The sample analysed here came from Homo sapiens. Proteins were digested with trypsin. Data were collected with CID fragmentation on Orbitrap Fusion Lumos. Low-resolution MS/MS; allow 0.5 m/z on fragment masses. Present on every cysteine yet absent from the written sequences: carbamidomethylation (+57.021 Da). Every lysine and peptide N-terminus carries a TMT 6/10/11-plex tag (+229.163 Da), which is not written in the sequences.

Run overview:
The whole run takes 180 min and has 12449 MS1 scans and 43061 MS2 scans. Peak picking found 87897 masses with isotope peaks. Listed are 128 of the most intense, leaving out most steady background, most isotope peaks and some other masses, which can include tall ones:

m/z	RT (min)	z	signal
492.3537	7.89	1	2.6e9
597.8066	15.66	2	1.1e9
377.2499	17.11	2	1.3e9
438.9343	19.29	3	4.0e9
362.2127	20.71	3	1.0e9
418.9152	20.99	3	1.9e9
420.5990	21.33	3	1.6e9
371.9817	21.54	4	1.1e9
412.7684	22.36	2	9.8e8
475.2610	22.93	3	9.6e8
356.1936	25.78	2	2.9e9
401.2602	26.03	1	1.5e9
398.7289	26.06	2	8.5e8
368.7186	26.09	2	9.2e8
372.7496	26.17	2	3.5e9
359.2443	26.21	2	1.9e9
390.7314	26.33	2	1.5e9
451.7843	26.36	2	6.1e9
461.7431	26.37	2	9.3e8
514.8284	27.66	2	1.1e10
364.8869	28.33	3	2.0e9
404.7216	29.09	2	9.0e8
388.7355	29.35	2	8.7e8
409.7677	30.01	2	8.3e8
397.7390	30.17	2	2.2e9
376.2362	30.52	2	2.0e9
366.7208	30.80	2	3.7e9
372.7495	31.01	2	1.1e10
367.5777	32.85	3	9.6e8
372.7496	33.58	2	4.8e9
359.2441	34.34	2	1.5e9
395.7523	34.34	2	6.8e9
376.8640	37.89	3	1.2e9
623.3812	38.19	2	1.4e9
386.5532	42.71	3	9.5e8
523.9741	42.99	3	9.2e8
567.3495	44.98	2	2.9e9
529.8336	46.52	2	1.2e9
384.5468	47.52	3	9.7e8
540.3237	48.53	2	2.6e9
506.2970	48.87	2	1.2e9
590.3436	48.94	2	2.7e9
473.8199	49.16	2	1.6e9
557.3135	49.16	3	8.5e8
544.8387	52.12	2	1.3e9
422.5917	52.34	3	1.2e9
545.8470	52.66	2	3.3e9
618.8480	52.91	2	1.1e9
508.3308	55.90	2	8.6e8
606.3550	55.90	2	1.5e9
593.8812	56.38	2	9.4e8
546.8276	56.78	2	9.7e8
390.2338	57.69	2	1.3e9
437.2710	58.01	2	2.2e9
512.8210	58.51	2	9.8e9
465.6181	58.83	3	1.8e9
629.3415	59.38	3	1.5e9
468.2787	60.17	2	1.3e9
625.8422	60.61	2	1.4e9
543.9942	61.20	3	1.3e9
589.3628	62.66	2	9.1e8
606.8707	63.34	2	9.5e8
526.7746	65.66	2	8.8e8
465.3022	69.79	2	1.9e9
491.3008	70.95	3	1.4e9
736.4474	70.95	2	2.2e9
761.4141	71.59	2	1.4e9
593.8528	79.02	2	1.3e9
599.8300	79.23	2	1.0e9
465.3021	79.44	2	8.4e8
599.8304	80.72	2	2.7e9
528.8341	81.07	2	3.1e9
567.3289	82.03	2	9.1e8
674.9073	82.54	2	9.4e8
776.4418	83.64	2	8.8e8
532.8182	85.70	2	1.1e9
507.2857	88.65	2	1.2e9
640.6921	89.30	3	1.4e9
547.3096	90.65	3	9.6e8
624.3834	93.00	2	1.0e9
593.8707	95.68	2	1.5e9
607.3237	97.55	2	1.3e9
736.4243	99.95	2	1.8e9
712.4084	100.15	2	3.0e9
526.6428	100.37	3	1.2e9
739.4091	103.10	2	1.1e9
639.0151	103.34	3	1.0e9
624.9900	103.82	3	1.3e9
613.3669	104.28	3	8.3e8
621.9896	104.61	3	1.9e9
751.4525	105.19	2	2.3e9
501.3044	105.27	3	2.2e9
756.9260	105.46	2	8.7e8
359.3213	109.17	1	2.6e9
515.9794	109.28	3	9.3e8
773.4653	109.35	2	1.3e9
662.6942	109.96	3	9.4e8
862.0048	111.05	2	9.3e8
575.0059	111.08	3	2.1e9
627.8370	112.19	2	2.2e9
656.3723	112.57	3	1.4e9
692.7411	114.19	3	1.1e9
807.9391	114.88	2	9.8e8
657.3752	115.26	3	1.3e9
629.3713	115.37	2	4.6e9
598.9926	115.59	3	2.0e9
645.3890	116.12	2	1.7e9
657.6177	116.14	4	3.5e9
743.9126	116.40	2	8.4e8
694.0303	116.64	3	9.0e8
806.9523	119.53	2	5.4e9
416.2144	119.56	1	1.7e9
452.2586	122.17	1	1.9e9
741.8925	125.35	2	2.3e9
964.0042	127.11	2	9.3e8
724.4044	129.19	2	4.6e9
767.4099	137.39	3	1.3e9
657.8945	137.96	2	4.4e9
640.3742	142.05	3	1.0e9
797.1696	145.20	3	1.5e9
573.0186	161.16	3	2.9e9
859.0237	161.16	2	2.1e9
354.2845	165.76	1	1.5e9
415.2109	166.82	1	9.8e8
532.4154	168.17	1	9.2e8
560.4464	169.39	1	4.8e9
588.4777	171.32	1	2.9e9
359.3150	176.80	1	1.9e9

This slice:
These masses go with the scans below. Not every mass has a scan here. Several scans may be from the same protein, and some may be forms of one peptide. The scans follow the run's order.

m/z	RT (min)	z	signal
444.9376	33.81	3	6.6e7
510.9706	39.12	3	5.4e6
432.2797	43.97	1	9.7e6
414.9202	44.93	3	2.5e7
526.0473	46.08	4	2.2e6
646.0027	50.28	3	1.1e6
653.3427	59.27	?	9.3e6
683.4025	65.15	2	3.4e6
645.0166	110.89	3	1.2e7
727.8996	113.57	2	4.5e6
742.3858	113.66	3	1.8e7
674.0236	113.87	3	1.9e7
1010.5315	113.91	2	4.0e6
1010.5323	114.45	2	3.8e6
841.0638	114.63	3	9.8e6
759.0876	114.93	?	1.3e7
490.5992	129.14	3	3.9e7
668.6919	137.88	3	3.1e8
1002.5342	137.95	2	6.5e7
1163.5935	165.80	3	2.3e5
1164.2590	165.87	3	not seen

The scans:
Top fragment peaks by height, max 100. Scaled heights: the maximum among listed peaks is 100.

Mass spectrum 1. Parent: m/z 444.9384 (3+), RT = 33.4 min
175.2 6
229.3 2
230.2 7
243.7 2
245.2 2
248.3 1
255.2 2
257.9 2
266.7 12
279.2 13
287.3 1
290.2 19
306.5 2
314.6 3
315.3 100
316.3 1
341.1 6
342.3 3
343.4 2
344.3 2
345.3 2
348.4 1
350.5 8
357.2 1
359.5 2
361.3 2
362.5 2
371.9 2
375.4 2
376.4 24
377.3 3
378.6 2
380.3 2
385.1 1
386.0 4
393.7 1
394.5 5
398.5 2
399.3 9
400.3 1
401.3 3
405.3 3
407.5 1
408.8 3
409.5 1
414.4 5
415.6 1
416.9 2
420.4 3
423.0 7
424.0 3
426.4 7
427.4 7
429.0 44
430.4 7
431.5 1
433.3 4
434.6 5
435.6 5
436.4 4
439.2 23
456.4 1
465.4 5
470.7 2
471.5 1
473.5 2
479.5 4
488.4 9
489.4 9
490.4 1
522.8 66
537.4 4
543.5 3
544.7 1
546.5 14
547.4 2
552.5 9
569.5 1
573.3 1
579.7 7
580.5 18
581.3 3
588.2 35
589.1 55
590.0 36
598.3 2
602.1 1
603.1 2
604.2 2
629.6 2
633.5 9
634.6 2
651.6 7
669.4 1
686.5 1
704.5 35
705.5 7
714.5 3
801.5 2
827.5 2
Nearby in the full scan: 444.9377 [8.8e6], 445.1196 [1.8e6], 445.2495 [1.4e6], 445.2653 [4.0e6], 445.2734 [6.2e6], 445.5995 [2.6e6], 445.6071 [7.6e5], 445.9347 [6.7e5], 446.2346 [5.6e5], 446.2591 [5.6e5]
Fragment matches: 266.7 = y2++; 315.3 = b5++; 350.5 = b6++; 376.4 = y1; 377.3 = y1 13C; 439.2 = prec-H2O+++; 488.4 = y7++; 633.5 = y3; 634.6 = y3 13C; 704.5 = y4; 705.5 = y4 13C; 801.5 = b7
Possible peptides:
1) GAAEAATRK, probability 65%

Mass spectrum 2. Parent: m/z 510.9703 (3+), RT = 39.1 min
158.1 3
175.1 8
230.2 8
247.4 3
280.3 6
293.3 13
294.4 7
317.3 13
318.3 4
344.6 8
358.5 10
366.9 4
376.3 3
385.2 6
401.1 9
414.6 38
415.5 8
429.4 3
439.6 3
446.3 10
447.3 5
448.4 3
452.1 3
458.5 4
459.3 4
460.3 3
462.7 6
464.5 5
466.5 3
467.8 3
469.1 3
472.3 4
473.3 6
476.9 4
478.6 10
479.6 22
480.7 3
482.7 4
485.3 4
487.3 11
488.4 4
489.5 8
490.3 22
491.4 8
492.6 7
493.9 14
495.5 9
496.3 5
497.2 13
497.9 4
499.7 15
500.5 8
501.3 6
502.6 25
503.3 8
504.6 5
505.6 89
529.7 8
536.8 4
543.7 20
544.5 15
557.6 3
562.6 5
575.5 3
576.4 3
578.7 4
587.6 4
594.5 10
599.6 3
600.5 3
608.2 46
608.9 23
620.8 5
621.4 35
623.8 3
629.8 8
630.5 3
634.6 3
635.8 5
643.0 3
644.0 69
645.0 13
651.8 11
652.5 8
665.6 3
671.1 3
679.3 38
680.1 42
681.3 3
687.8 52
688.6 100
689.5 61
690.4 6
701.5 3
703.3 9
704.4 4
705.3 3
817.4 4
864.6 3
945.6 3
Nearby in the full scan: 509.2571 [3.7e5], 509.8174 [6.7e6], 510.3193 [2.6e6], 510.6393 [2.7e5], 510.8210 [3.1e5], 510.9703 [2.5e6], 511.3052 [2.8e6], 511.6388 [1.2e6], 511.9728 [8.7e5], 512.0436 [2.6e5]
Fragment matches: 175.1 = y1; 317.3 = y3; 358.5 = b2++; 414.6 = b3++; 446.3 = y4; 543.7 = b5++; 587.6 = b1; 608.2 = b6++; 679.3 = b8++; 703.3 = y6; 704.4 = y6 13C
Possible peptides:
1) KQLQEEAAR, probability 95%

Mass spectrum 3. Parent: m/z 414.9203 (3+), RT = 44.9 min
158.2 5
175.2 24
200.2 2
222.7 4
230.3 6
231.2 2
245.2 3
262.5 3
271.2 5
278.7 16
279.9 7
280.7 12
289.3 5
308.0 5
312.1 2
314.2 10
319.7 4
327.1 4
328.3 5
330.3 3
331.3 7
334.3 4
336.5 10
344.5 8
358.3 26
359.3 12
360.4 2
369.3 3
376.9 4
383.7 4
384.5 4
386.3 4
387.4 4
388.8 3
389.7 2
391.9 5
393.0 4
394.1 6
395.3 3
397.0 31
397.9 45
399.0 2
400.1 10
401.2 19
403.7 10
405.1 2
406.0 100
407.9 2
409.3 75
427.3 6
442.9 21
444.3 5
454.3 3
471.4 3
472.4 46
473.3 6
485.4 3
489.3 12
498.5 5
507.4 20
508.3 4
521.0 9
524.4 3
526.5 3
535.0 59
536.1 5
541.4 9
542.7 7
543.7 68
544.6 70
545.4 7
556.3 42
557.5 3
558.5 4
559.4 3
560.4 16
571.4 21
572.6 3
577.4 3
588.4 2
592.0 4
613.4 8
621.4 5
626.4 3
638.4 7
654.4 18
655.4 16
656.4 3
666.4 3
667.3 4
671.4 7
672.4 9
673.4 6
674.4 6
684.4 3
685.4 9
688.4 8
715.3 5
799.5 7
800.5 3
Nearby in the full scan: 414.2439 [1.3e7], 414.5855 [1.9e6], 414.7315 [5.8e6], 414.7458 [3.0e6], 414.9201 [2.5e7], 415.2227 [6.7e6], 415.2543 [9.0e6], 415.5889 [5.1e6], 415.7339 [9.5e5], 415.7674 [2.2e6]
Fragment matches: 175.2 = y1; 314.2 = y2-NH3; 409.3 = prec-H2O+++; 442.9 = y7++; 472.4 = b2; 473.3 = b2 13C; 535.0 = b7++; 541.4 = y4-NH3; 571.4 = b3; 572.6 = b3 13C; 672.4 = y5; 685.4 = b4; 799.5 = b5; 800.5 = b5 13C
Possible peptides:
1) EIVNNIRR, probability 99%

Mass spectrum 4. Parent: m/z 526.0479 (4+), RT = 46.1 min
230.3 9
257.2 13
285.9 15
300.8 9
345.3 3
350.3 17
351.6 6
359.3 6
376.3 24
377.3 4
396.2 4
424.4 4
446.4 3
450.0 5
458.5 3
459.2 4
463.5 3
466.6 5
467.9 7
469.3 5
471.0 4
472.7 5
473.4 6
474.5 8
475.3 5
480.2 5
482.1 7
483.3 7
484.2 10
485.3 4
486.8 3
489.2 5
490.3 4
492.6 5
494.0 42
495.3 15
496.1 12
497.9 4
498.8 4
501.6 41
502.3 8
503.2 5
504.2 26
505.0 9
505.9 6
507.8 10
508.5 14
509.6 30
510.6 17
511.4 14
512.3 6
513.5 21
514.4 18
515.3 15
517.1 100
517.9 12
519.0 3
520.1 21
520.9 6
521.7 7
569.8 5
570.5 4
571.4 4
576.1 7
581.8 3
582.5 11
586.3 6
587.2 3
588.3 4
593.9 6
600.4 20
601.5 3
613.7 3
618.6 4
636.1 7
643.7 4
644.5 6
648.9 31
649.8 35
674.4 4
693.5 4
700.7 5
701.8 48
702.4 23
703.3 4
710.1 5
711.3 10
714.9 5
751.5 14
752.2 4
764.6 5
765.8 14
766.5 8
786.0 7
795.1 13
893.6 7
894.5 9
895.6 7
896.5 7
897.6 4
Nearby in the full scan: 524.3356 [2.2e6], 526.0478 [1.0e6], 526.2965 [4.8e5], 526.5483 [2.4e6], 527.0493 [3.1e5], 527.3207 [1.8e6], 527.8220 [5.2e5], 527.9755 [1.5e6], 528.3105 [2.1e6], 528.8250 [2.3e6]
Fragment matches: 257.2 = y2++; 300.8 = y3++; 345.3 = b1; 350.3 = y4++; 376.3 = y1; 377.3 = y1 13C; 513.5 = y2; 582.5 = y3-H2O; 600.4 = y3; 601.5 = y3 13C; 701.8 = b8++; 702.4 = b2; 703.3 = b2 13C; 751.5 = b9++; 795.1 = b10++
Possible peptides:
1) DKPVQCTDVSHK, probability 99%

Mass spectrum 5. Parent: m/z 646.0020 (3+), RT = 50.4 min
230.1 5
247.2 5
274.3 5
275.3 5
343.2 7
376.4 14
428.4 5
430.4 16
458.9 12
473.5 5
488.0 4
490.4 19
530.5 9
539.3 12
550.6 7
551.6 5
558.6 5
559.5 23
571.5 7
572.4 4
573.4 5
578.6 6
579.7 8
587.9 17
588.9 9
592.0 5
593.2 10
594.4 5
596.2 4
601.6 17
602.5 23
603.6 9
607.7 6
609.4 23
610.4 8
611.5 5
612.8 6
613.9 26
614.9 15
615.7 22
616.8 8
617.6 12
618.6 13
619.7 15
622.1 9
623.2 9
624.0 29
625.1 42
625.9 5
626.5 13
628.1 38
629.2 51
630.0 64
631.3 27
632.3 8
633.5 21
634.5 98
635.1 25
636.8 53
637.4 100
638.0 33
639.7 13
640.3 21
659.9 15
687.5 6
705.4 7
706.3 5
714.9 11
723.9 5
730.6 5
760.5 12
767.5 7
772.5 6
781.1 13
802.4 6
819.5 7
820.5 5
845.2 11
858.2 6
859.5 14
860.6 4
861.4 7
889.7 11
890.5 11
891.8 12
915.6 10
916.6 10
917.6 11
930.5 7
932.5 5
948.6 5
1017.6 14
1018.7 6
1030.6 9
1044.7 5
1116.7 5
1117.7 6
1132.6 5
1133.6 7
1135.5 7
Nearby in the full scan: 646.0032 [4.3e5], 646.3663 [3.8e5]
Fragment matches: 376.4 = y1; 458.9 = b7++; 490.4 = y2; 539.3 = y8++; 559.5 = b9++; 618.6 = y3; 640.3 = prec-H2O+++; 659.9 = b11++; 705.4 = y4; 714.9 = b12-H2O++; 723.9 = b12++; 760.5 = b5; 781.1 = b13++; 819.5 = y5; 820.5 = y5 13C; 859.5 = b6; 860.6 = b6 13C; 916.6 = b7; 1030.6 = b8; 1117.7 = b9
Possible peptides:
1) SPCSVVGNSNSQNK, probability 99%

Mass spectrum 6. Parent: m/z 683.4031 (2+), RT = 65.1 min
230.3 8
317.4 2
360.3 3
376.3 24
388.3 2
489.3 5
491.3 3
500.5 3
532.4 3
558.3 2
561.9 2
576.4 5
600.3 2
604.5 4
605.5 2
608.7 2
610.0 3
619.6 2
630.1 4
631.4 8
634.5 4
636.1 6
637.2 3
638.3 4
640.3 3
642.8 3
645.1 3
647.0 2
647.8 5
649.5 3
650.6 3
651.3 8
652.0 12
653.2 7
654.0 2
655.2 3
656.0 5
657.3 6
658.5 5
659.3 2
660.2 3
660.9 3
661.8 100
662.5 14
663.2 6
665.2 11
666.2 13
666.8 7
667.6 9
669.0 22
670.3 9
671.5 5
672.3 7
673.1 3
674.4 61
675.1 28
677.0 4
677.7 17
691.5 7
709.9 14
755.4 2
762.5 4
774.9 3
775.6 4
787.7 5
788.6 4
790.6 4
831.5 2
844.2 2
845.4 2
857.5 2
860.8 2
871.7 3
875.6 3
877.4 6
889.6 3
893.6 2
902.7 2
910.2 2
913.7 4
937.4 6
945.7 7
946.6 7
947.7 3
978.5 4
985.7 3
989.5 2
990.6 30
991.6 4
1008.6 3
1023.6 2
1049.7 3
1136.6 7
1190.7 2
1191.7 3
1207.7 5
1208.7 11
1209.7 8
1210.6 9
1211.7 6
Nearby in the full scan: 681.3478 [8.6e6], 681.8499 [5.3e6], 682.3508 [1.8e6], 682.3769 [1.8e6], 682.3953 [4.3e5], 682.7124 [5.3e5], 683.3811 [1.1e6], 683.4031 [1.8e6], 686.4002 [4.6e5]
Fragment matches: 360.3 = a2; 376.3 = y1; 388.3 = b2; 489.3 = b3; 491.3 = y2; 558.3 = b4-H2O; 576.4 = b4; 604.5 = y3; 674.4 = prec-H2O++; 691.5 = y4; 762.5 = b6; 790.6 = y5; 857.5 = b7-H2O; 875.6 = b7; 978.5 = y7; 990.6 = b8; 991.6 = b8 13C; 1049.7 = y8
Possible peptides:
1) SATSVSLDK, probability 99%

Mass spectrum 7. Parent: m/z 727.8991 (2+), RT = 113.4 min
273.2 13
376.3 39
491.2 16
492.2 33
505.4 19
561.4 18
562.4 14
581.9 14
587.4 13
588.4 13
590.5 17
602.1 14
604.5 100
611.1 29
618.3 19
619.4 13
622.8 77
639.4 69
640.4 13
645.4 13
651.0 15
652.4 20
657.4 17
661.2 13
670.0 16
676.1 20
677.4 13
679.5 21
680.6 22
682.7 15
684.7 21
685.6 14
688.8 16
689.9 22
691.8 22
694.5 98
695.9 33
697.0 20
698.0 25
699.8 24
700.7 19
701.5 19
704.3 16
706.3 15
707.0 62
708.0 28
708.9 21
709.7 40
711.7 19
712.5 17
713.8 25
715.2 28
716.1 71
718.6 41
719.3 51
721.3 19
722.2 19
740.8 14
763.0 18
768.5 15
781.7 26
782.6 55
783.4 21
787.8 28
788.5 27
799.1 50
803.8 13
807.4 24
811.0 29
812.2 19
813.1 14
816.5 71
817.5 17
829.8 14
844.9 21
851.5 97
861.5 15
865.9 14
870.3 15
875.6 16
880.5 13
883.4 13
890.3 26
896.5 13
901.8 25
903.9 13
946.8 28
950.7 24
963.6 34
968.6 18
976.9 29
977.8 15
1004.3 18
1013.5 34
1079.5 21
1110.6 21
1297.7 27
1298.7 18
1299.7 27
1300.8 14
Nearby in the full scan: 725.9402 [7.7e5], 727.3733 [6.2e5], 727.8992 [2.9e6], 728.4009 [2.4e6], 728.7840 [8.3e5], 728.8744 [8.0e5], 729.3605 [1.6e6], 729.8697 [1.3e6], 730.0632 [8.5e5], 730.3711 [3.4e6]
Fragment matches: 376.3 = y1; 492.2 = b2; 505.4 = y2; 587.4 = y3-NH3; 604.5 = y3; 639.4 = b3; 640.4 = b3 13C; 816.5 = y5; 817.5 = y5 13C; 851.5 = b5; 963.6 = y6; 1079.5 = b7; 1110.6 = y7
Possible peptides:
1) DFFPDVEK, probability 99%

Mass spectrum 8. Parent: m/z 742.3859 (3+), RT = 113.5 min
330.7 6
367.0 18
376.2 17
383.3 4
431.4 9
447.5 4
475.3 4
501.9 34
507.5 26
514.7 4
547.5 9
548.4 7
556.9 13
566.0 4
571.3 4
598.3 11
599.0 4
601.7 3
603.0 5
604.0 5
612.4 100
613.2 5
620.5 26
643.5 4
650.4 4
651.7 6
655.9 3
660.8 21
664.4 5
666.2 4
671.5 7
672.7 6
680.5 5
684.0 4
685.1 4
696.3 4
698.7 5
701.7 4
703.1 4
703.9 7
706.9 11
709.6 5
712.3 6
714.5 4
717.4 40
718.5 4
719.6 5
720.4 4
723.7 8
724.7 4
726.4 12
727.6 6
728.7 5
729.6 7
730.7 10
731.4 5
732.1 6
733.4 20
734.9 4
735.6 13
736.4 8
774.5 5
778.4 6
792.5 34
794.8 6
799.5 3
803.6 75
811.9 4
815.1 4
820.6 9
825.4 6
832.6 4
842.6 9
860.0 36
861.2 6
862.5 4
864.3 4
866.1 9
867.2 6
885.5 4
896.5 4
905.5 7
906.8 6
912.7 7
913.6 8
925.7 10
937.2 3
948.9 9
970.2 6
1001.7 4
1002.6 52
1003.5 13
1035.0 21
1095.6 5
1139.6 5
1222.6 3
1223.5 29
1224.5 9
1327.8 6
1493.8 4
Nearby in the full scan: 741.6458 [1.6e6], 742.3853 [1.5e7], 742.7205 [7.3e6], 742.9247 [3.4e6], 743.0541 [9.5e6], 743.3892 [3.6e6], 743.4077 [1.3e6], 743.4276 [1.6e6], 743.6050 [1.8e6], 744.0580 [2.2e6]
Fragment matches: 367.0 = b4++; 376.2 = y1; 431.4 = b5++; 501.9 = y7++; 507.5 = y2; 556.9 = y8-H2O++; 566.0 = y8++; 612.4 = b8++; 620.5 = y3; 660.8 = b9++; 717.4 = b10++; 735.6 = y4; 774.5 = y5-H2O; 792.5 = y5; 803.6 = b12++; 860.0 = b13++; 905.5 = y6; 925.7 = b14++; 1002.6 = y7; 1003.5 = y7 13C; 1095.6 = b7; 1223.5 = b8; 1224.5 = b8 13C; 1493.8 = y11
Possible peptides:
1) RACDESFQPLGDIMK, probability 99%

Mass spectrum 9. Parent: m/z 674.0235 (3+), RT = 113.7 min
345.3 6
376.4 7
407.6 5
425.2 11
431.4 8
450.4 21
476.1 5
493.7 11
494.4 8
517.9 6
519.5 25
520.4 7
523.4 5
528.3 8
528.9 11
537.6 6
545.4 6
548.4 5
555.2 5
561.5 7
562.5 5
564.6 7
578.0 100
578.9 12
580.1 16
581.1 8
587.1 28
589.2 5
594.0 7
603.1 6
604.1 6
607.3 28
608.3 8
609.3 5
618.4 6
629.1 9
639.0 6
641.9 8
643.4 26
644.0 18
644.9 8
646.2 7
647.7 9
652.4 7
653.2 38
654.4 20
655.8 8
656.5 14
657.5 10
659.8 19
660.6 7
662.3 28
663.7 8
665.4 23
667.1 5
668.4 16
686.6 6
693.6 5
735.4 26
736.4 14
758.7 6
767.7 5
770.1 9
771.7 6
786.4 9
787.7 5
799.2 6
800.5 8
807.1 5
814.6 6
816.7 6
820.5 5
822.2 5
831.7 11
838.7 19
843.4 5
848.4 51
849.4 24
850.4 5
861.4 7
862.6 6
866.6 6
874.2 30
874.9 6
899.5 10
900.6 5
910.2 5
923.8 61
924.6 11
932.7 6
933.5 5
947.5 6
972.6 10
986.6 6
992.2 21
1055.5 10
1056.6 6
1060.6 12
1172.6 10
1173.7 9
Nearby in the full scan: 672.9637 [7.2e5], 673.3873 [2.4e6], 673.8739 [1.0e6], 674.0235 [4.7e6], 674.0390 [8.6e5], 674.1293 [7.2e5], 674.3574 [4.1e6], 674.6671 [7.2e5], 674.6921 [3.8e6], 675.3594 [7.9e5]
Fragment matches: 345.3 = y3; 517.9 = y9++; 578.0 = b9-H2O++; 587.1 = b9++; 607.3 = y5; 608.3 = y5 13C; 643.4 = b10++; 735.4 = y6; 736.4 = y6 13C; 786.4 = b5; 838.7 = b13++; 848.4 = y7; 849.4 = y7 13C; 874.2 = b14++; 899.5 = b6; 900.6 = b6 13C; 923.8 = b15++; 947.5 = y8; 986.6 = b7; 1055.5 = b8-H2O; 1056.6 = b8-H2O 13C; 1172.6 = b9; 1173.7 = b9 13C
Possible peptides:
1) LADEQLSSVIQDM[Oxidation]AVR, probability 90%

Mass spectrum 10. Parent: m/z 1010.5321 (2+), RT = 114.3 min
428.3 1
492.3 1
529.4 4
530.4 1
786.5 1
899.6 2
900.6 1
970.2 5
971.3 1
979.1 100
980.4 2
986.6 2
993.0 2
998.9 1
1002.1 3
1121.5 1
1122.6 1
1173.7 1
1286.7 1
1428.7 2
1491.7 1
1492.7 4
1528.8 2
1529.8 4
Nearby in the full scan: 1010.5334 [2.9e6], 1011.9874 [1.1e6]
Fragment matches: 492.3 = y4; 529.4 = b3; 530.4 = b3 13C; 786.5 = b5; 986.6 = b7
Possible peptides:
1) LADEQLSSVIQDM[Oxidation]AVR, probability 90%

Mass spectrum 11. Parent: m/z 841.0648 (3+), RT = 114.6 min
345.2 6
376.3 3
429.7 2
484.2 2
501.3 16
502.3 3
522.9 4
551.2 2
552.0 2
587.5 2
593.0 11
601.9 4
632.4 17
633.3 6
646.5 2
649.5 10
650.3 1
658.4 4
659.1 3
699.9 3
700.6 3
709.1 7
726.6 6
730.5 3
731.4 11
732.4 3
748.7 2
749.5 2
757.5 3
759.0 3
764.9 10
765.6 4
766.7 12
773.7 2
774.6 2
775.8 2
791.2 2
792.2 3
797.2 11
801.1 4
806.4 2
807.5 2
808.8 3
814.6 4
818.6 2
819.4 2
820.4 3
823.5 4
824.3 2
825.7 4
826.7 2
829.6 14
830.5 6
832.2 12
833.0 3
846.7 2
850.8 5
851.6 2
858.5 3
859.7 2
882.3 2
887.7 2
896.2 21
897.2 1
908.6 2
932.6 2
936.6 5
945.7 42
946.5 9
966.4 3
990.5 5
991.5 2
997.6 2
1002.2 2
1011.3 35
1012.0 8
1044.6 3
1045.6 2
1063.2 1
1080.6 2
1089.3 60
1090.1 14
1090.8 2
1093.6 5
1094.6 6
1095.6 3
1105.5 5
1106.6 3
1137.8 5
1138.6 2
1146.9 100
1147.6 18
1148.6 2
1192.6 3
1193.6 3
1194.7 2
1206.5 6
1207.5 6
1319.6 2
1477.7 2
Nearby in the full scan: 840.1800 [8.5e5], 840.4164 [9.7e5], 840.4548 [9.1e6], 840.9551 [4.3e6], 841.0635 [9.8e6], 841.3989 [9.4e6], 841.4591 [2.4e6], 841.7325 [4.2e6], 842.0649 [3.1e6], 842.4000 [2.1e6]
Fragment matches: 345.2 = y3; 501.3 = y4; 502.3 = y4 13C; 522.9 = b6++; 593.0 = b8-H2O++; 601.9 = b8++; 632.4 = y5; 633.3 = y5 13C; 649.5 = b9-H2O++; 658.4 = b9++; 709.1 = b10++; 730.5 = b4; 731.4 = y6; 732.4 = y6 13C; 764.9 = b17+++; 766.7 = b11++; 797.2 = b18+++; 832.2 = y14++; 858.5 = b5; 859.7 = b5 13C; 896.2 = b13++; 945.7 = b14++; 990.5 = y8; 991.5 = y8 13C; 1011.3 = b15++; 1044.6 = b6; 1045.6 = b6 13C; 1089.3 = b16++; 1105.5 = y9; 1106.6 = y9 13C; 1146.9 = b17++; 1206.5 = y10; 1207.5 = y10 13C
Possible peptides:
1) SHFEQWGTLTDCVVMRDPN, probability 99%

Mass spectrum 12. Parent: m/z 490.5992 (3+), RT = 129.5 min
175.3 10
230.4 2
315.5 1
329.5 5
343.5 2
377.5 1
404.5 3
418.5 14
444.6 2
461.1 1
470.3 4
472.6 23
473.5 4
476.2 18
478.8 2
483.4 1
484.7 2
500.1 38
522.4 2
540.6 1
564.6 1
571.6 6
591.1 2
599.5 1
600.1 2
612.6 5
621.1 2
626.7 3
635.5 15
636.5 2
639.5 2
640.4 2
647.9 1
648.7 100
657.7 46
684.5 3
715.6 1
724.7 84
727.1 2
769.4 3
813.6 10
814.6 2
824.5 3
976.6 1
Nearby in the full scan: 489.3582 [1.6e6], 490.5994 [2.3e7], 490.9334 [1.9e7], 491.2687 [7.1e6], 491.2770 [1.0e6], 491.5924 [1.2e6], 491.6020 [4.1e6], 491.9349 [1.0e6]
Fragment matches: no assignments
Possible peptides: not identified

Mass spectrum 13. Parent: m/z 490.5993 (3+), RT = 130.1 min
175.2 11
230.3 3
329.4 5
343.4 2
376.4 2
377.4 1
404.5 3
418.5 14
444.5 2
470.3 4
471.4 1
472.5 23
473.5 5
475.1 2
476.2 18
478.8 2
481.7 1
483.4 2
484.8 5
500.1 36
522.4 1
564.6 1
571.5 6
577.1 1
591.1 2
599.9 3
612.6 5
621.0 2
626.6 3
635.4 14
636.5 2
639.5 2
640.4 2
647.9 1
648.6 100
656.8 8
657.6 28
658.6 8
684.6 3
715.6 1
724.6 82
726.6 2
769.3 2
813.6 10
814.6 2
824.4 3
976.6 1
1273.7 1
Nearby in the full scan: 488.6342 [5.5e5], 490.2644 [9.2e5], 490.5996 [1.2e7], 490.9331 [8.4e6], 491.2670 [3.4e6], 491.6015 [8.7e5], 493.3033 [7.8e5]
Fragment matches: no assignments
Possible peptides: none found

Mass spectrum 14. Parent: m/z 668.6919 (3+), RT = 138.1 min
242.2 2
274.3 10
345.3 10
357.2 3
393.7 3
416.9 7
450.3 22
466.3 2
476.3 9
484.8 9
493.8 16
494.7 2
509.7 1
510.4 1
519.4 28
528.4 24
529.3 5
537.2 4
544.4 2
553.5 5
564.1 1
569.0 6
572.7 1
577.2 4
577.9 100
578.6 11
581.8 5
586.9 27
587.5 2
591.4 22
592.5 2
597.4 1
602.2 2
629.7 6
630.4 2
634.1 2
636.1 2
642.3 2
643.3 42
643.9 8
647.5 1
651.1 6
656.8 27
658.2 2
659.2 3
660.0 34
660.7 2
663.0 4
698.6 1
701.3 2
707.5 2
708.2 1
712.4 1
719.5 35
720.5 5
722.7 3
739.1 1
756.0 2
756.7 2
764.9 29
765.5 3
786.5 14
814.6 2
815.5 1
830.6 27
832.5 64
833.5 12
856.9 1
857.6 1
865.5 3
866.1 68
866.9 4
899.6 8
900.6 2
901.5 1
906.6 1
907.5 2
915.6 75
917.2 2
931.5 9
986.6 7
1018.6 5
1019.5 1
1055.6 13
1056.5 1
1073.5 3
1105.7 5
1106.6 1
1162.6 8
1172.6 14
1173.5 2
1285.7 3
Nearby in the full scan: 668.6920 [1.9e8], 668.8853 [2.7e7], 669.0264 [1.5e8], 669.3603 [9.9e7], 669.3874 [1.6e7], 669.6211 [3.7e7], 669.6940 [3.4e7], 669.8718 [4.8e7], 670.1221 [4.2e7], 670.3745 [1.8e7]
Against scan 9, the neutral mass is about 15.99 Da lighter. Shared peaks include scan 9's b5, b6, b7, b9, b9++, b10++ and y3. Moved by the same mass, divided by the ion's charge: that scan's b13++ to 830.6, b14++ to 866.1, b15++ to 915.6, y5 to 591.4, y6 to 719.5.
Fragment matches: 274.3 = y2; 345.3 = y3; 416.9 = y7++; 450.3 = b6++; 466.3 = y8++; 476.3 = y4; 493.8 = b7++; 528.4 = b8-H2O++; 553.5 = y10++; 577.9 = b9-H2O++; 586.9 = b9++; 591.4 = y5; 592.5 = y5 13C; 643.3 = b10++; 663.0 = prec-H2O+++; 707.5 = b11++; 719.5 = y6; 720.5 = y6 13C; 756.0 = b12-H2O++; 764.9 = b12++; 786.5 = b5; 830.6 = b13++; 832.5 = y7; 833.5 = y7 13C; 866.1 = b14++; 899.6 = b6; 900.6 = b6 13C; 915.6 = b15++; 931.5 = y8; 986.6 = b7; 1018.6 = y9; 1019.5 = y9 13C; 1055.6 = b8-H2O; 1056.5 = b8-H2O 13C; 1073.5 = b8; 1105.7 = y10; 1106.6 = y10 13C; 1172.6 = b9; 1173.5 = b9 13C; 1285.7 = b10
Possible peptides:
1) LADEQLSSVIQDMAVR, probability 99%

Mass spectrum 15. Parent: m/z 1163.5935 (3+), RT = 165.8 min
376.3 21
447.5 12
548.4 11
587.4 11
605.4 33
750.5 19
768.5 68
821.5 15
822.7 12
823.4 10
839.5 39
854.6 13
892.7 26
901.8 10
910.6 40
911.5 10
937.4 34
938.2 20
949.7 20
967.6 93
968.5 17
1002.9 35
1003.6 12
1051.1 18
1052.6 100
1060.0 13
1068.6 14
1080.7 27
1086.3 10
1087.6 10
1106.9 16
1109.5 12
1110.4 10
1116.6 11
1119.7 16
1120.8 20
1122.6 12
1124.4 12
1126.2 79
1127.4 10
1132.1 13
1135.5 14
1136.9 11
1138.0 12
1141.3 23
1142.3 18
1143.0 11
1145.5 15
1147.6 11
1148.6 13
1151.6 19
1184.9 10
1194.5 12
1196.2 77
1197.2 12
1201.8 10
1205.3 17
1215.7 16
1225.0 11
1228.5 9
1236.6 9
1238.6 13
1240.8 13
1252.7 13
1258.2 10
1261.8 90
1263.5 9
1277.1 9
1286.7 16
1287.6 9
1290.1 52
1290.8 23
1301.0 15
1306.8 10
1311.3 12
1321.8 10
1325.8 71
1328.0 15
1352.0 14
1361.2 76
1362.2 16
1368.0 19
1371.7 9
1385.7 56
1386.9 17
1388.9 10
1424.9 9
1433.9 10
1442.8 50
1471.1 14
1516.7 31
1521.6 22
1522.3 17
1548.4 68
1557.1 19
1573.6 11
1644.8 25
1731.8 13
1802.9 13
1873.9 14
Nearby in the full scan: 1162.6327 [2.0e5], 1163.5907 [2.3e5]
Fragment matches: 376.3 = y1; 447.5 = y2; 548.4 = y3; 587.4 = y4-H2O; 605.4 = y4; 750.5 = y5-H2O; 768.5 = y5; 821.5 = y6-H2O; 839.5 = y6; 910.6 = y7; 911.5 = y7 13C; 937.4 = b17++; 967.6 = y8; 968.5 = y8 13C; 1002.9 = b18++; 1052.6 = y20++ or b19++; 1068.6 = b8; 1080.7 = y9; 1126.2 = b20++; 1151.6 = y10; 1196.2 = b22-H2O++; 1205.3 = b22++; 1215.7 = b9; 1238.6 = y11; 1252.7 = b23-H2O++; 1261.8 = b23++; 1286.7 = b10; 1287.6 = b10 13C; 1290.1 = b24++; 1325.8 = b25++; 1361.2 = b26++; 1385.7 = b11 or y12; 1433.9 = b27-H2O++; 1442.8 = b27++; 1516.7 = b12; 1548.4 = b30-H2O++; 1644.8 = b14; 1731.8 = b15; 1802.9 = b16; 1873.9 = b17
Possible peptides:
1) SGPEYASFFAVMGASAAMVFSALGAAYGTAK, probability 99%

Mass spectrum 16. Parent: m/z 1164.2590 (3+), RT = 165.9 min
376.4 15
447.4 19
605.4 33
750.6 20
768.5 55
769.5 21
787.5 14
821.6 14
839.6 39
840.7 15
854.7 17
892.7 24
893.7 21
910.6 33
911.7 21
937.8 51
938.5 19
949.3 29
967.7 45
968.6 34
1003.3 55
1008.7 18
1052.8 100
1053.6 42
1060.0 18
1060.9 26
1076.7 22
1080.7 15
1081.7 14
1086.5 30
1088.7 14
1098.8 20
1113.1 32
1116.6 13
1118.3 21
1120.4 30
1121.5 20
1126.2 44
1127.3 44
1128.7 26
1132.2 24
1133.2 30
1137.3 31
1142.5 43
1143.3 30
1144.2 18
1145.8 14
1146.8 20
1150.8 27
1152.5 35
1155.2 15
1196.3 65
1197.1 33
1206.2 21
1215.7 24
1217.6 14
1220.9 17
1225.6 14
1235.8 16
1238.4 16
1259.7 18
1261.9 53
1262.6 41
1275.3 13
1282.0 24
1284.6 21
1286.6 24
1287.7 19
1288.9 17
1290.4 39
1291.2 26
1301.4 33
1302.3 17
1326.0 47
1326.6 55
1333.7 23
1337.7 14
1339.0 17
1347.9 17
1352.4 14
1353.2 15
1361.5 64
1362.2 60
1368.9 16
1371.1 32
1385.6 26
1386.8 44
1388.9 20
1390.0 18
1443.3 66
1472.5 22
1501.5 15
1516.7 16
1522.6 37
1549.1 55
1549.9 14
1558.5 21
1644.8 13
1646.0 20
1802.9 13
Fragment matches: 376.4 = y1; 447.4 = y2; 605.4 = y4; 768.5 = y5; 769.5 = y5 13C; 821.6 = y6-H2O; 839.6 = y6; 840.7 = y6 13C; 910.6 = y7; 911.7 = y7 13C; 937.8 = b17++; 967.7 = y8; 968.6 = y8 13C; 1003.3 = b18++; 1052.8 = y20++ or b19++; 1080.7 = y9; 1126.2 = b20++; 1196.3 = b22-H2O++; 1215.7 = b9; 1261.9 = b23++; 1284.6 = y24++; 1286.6 = b10; 1287.7 = b10 13C; 1290.4 = b24++; 1326.0 = b25++; 1352.4 = b26-H2O++; 1361.5 = b26++; 1385.6 = b11 or y12; 1516.7 = b12; 1558.5 = y29++; 1644.8 = b14; 1802.9 = b16
Possible peptides:
1) SGPEYASFFAVMGASAAMVFSALGAAYGTAK selected as M+2, probability 99%

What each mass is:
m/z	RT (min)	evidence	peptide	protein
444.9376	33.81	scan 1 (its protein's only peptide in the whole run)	GAAEAATRK (uncertain)	TYROBP, if the peptide is right (rests on one peptide)
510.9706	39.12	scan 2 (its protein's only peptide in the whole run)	KQLQEEAAR	LZTS3 (rests on one peptide)
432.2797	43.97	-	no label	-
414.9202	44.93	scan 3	EIVNNIRR	TOP2A
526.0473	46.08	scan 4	DKPVQCTDVSHK	RESF1
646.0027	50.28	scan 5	SPCSVVGNSNSQNK	RESF1
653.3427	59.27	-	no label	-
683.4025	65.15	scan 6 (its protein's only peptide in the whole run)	SATSVSLDK	VPS13D (rests on one peptide)
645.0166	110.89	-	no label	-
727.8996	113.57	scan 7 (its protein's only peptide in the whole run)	DFFPDVEK	ESS2 (rests on one peptide)
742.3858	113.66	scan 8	RACDESFQPLGDIMK	GIGYF2
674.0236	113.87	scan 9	LADEQLSSVIQDM[Oxidation]AVR	ABHD11
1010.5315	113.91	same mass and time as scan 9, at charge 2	LADEQLSSVIQDM[Oxidation]AVR	ABHD11
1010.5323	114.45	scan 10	LADEQLSSVIQDM[Oxidation]AVR	ABHD11
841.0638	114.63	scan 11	SHFEQWGTLTDCVVMRDPN	HNRNPA1 (or a close relative)
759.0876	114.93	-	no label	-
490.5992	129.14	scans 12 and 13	no label	-
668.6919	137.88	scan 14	LADEQLSSVIQDMAVR	ABHD11
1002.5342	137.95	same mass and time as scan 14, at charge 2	LADEQLSSVIQDMAVR	ABHD11
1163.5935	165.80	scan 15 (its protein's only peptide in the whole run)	SGPEYASFFAVMGASAAMVFSALGAAYGTAK	ATP6V0C (rests on one peptide)
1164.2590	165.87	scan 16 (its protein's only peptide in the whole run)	SGPEYASFFAVMGASAAMVFSALGAAYGTAK selected as M+2	ATP6V0C (rests on one peptide)

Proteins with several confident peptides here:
- Scans 4 and 5: 2 peptides of Retroelement silencing factor 1 (RESF1, Q9HCM1). These scans cover residues 715-728 and 957-968 of its 1747 residues.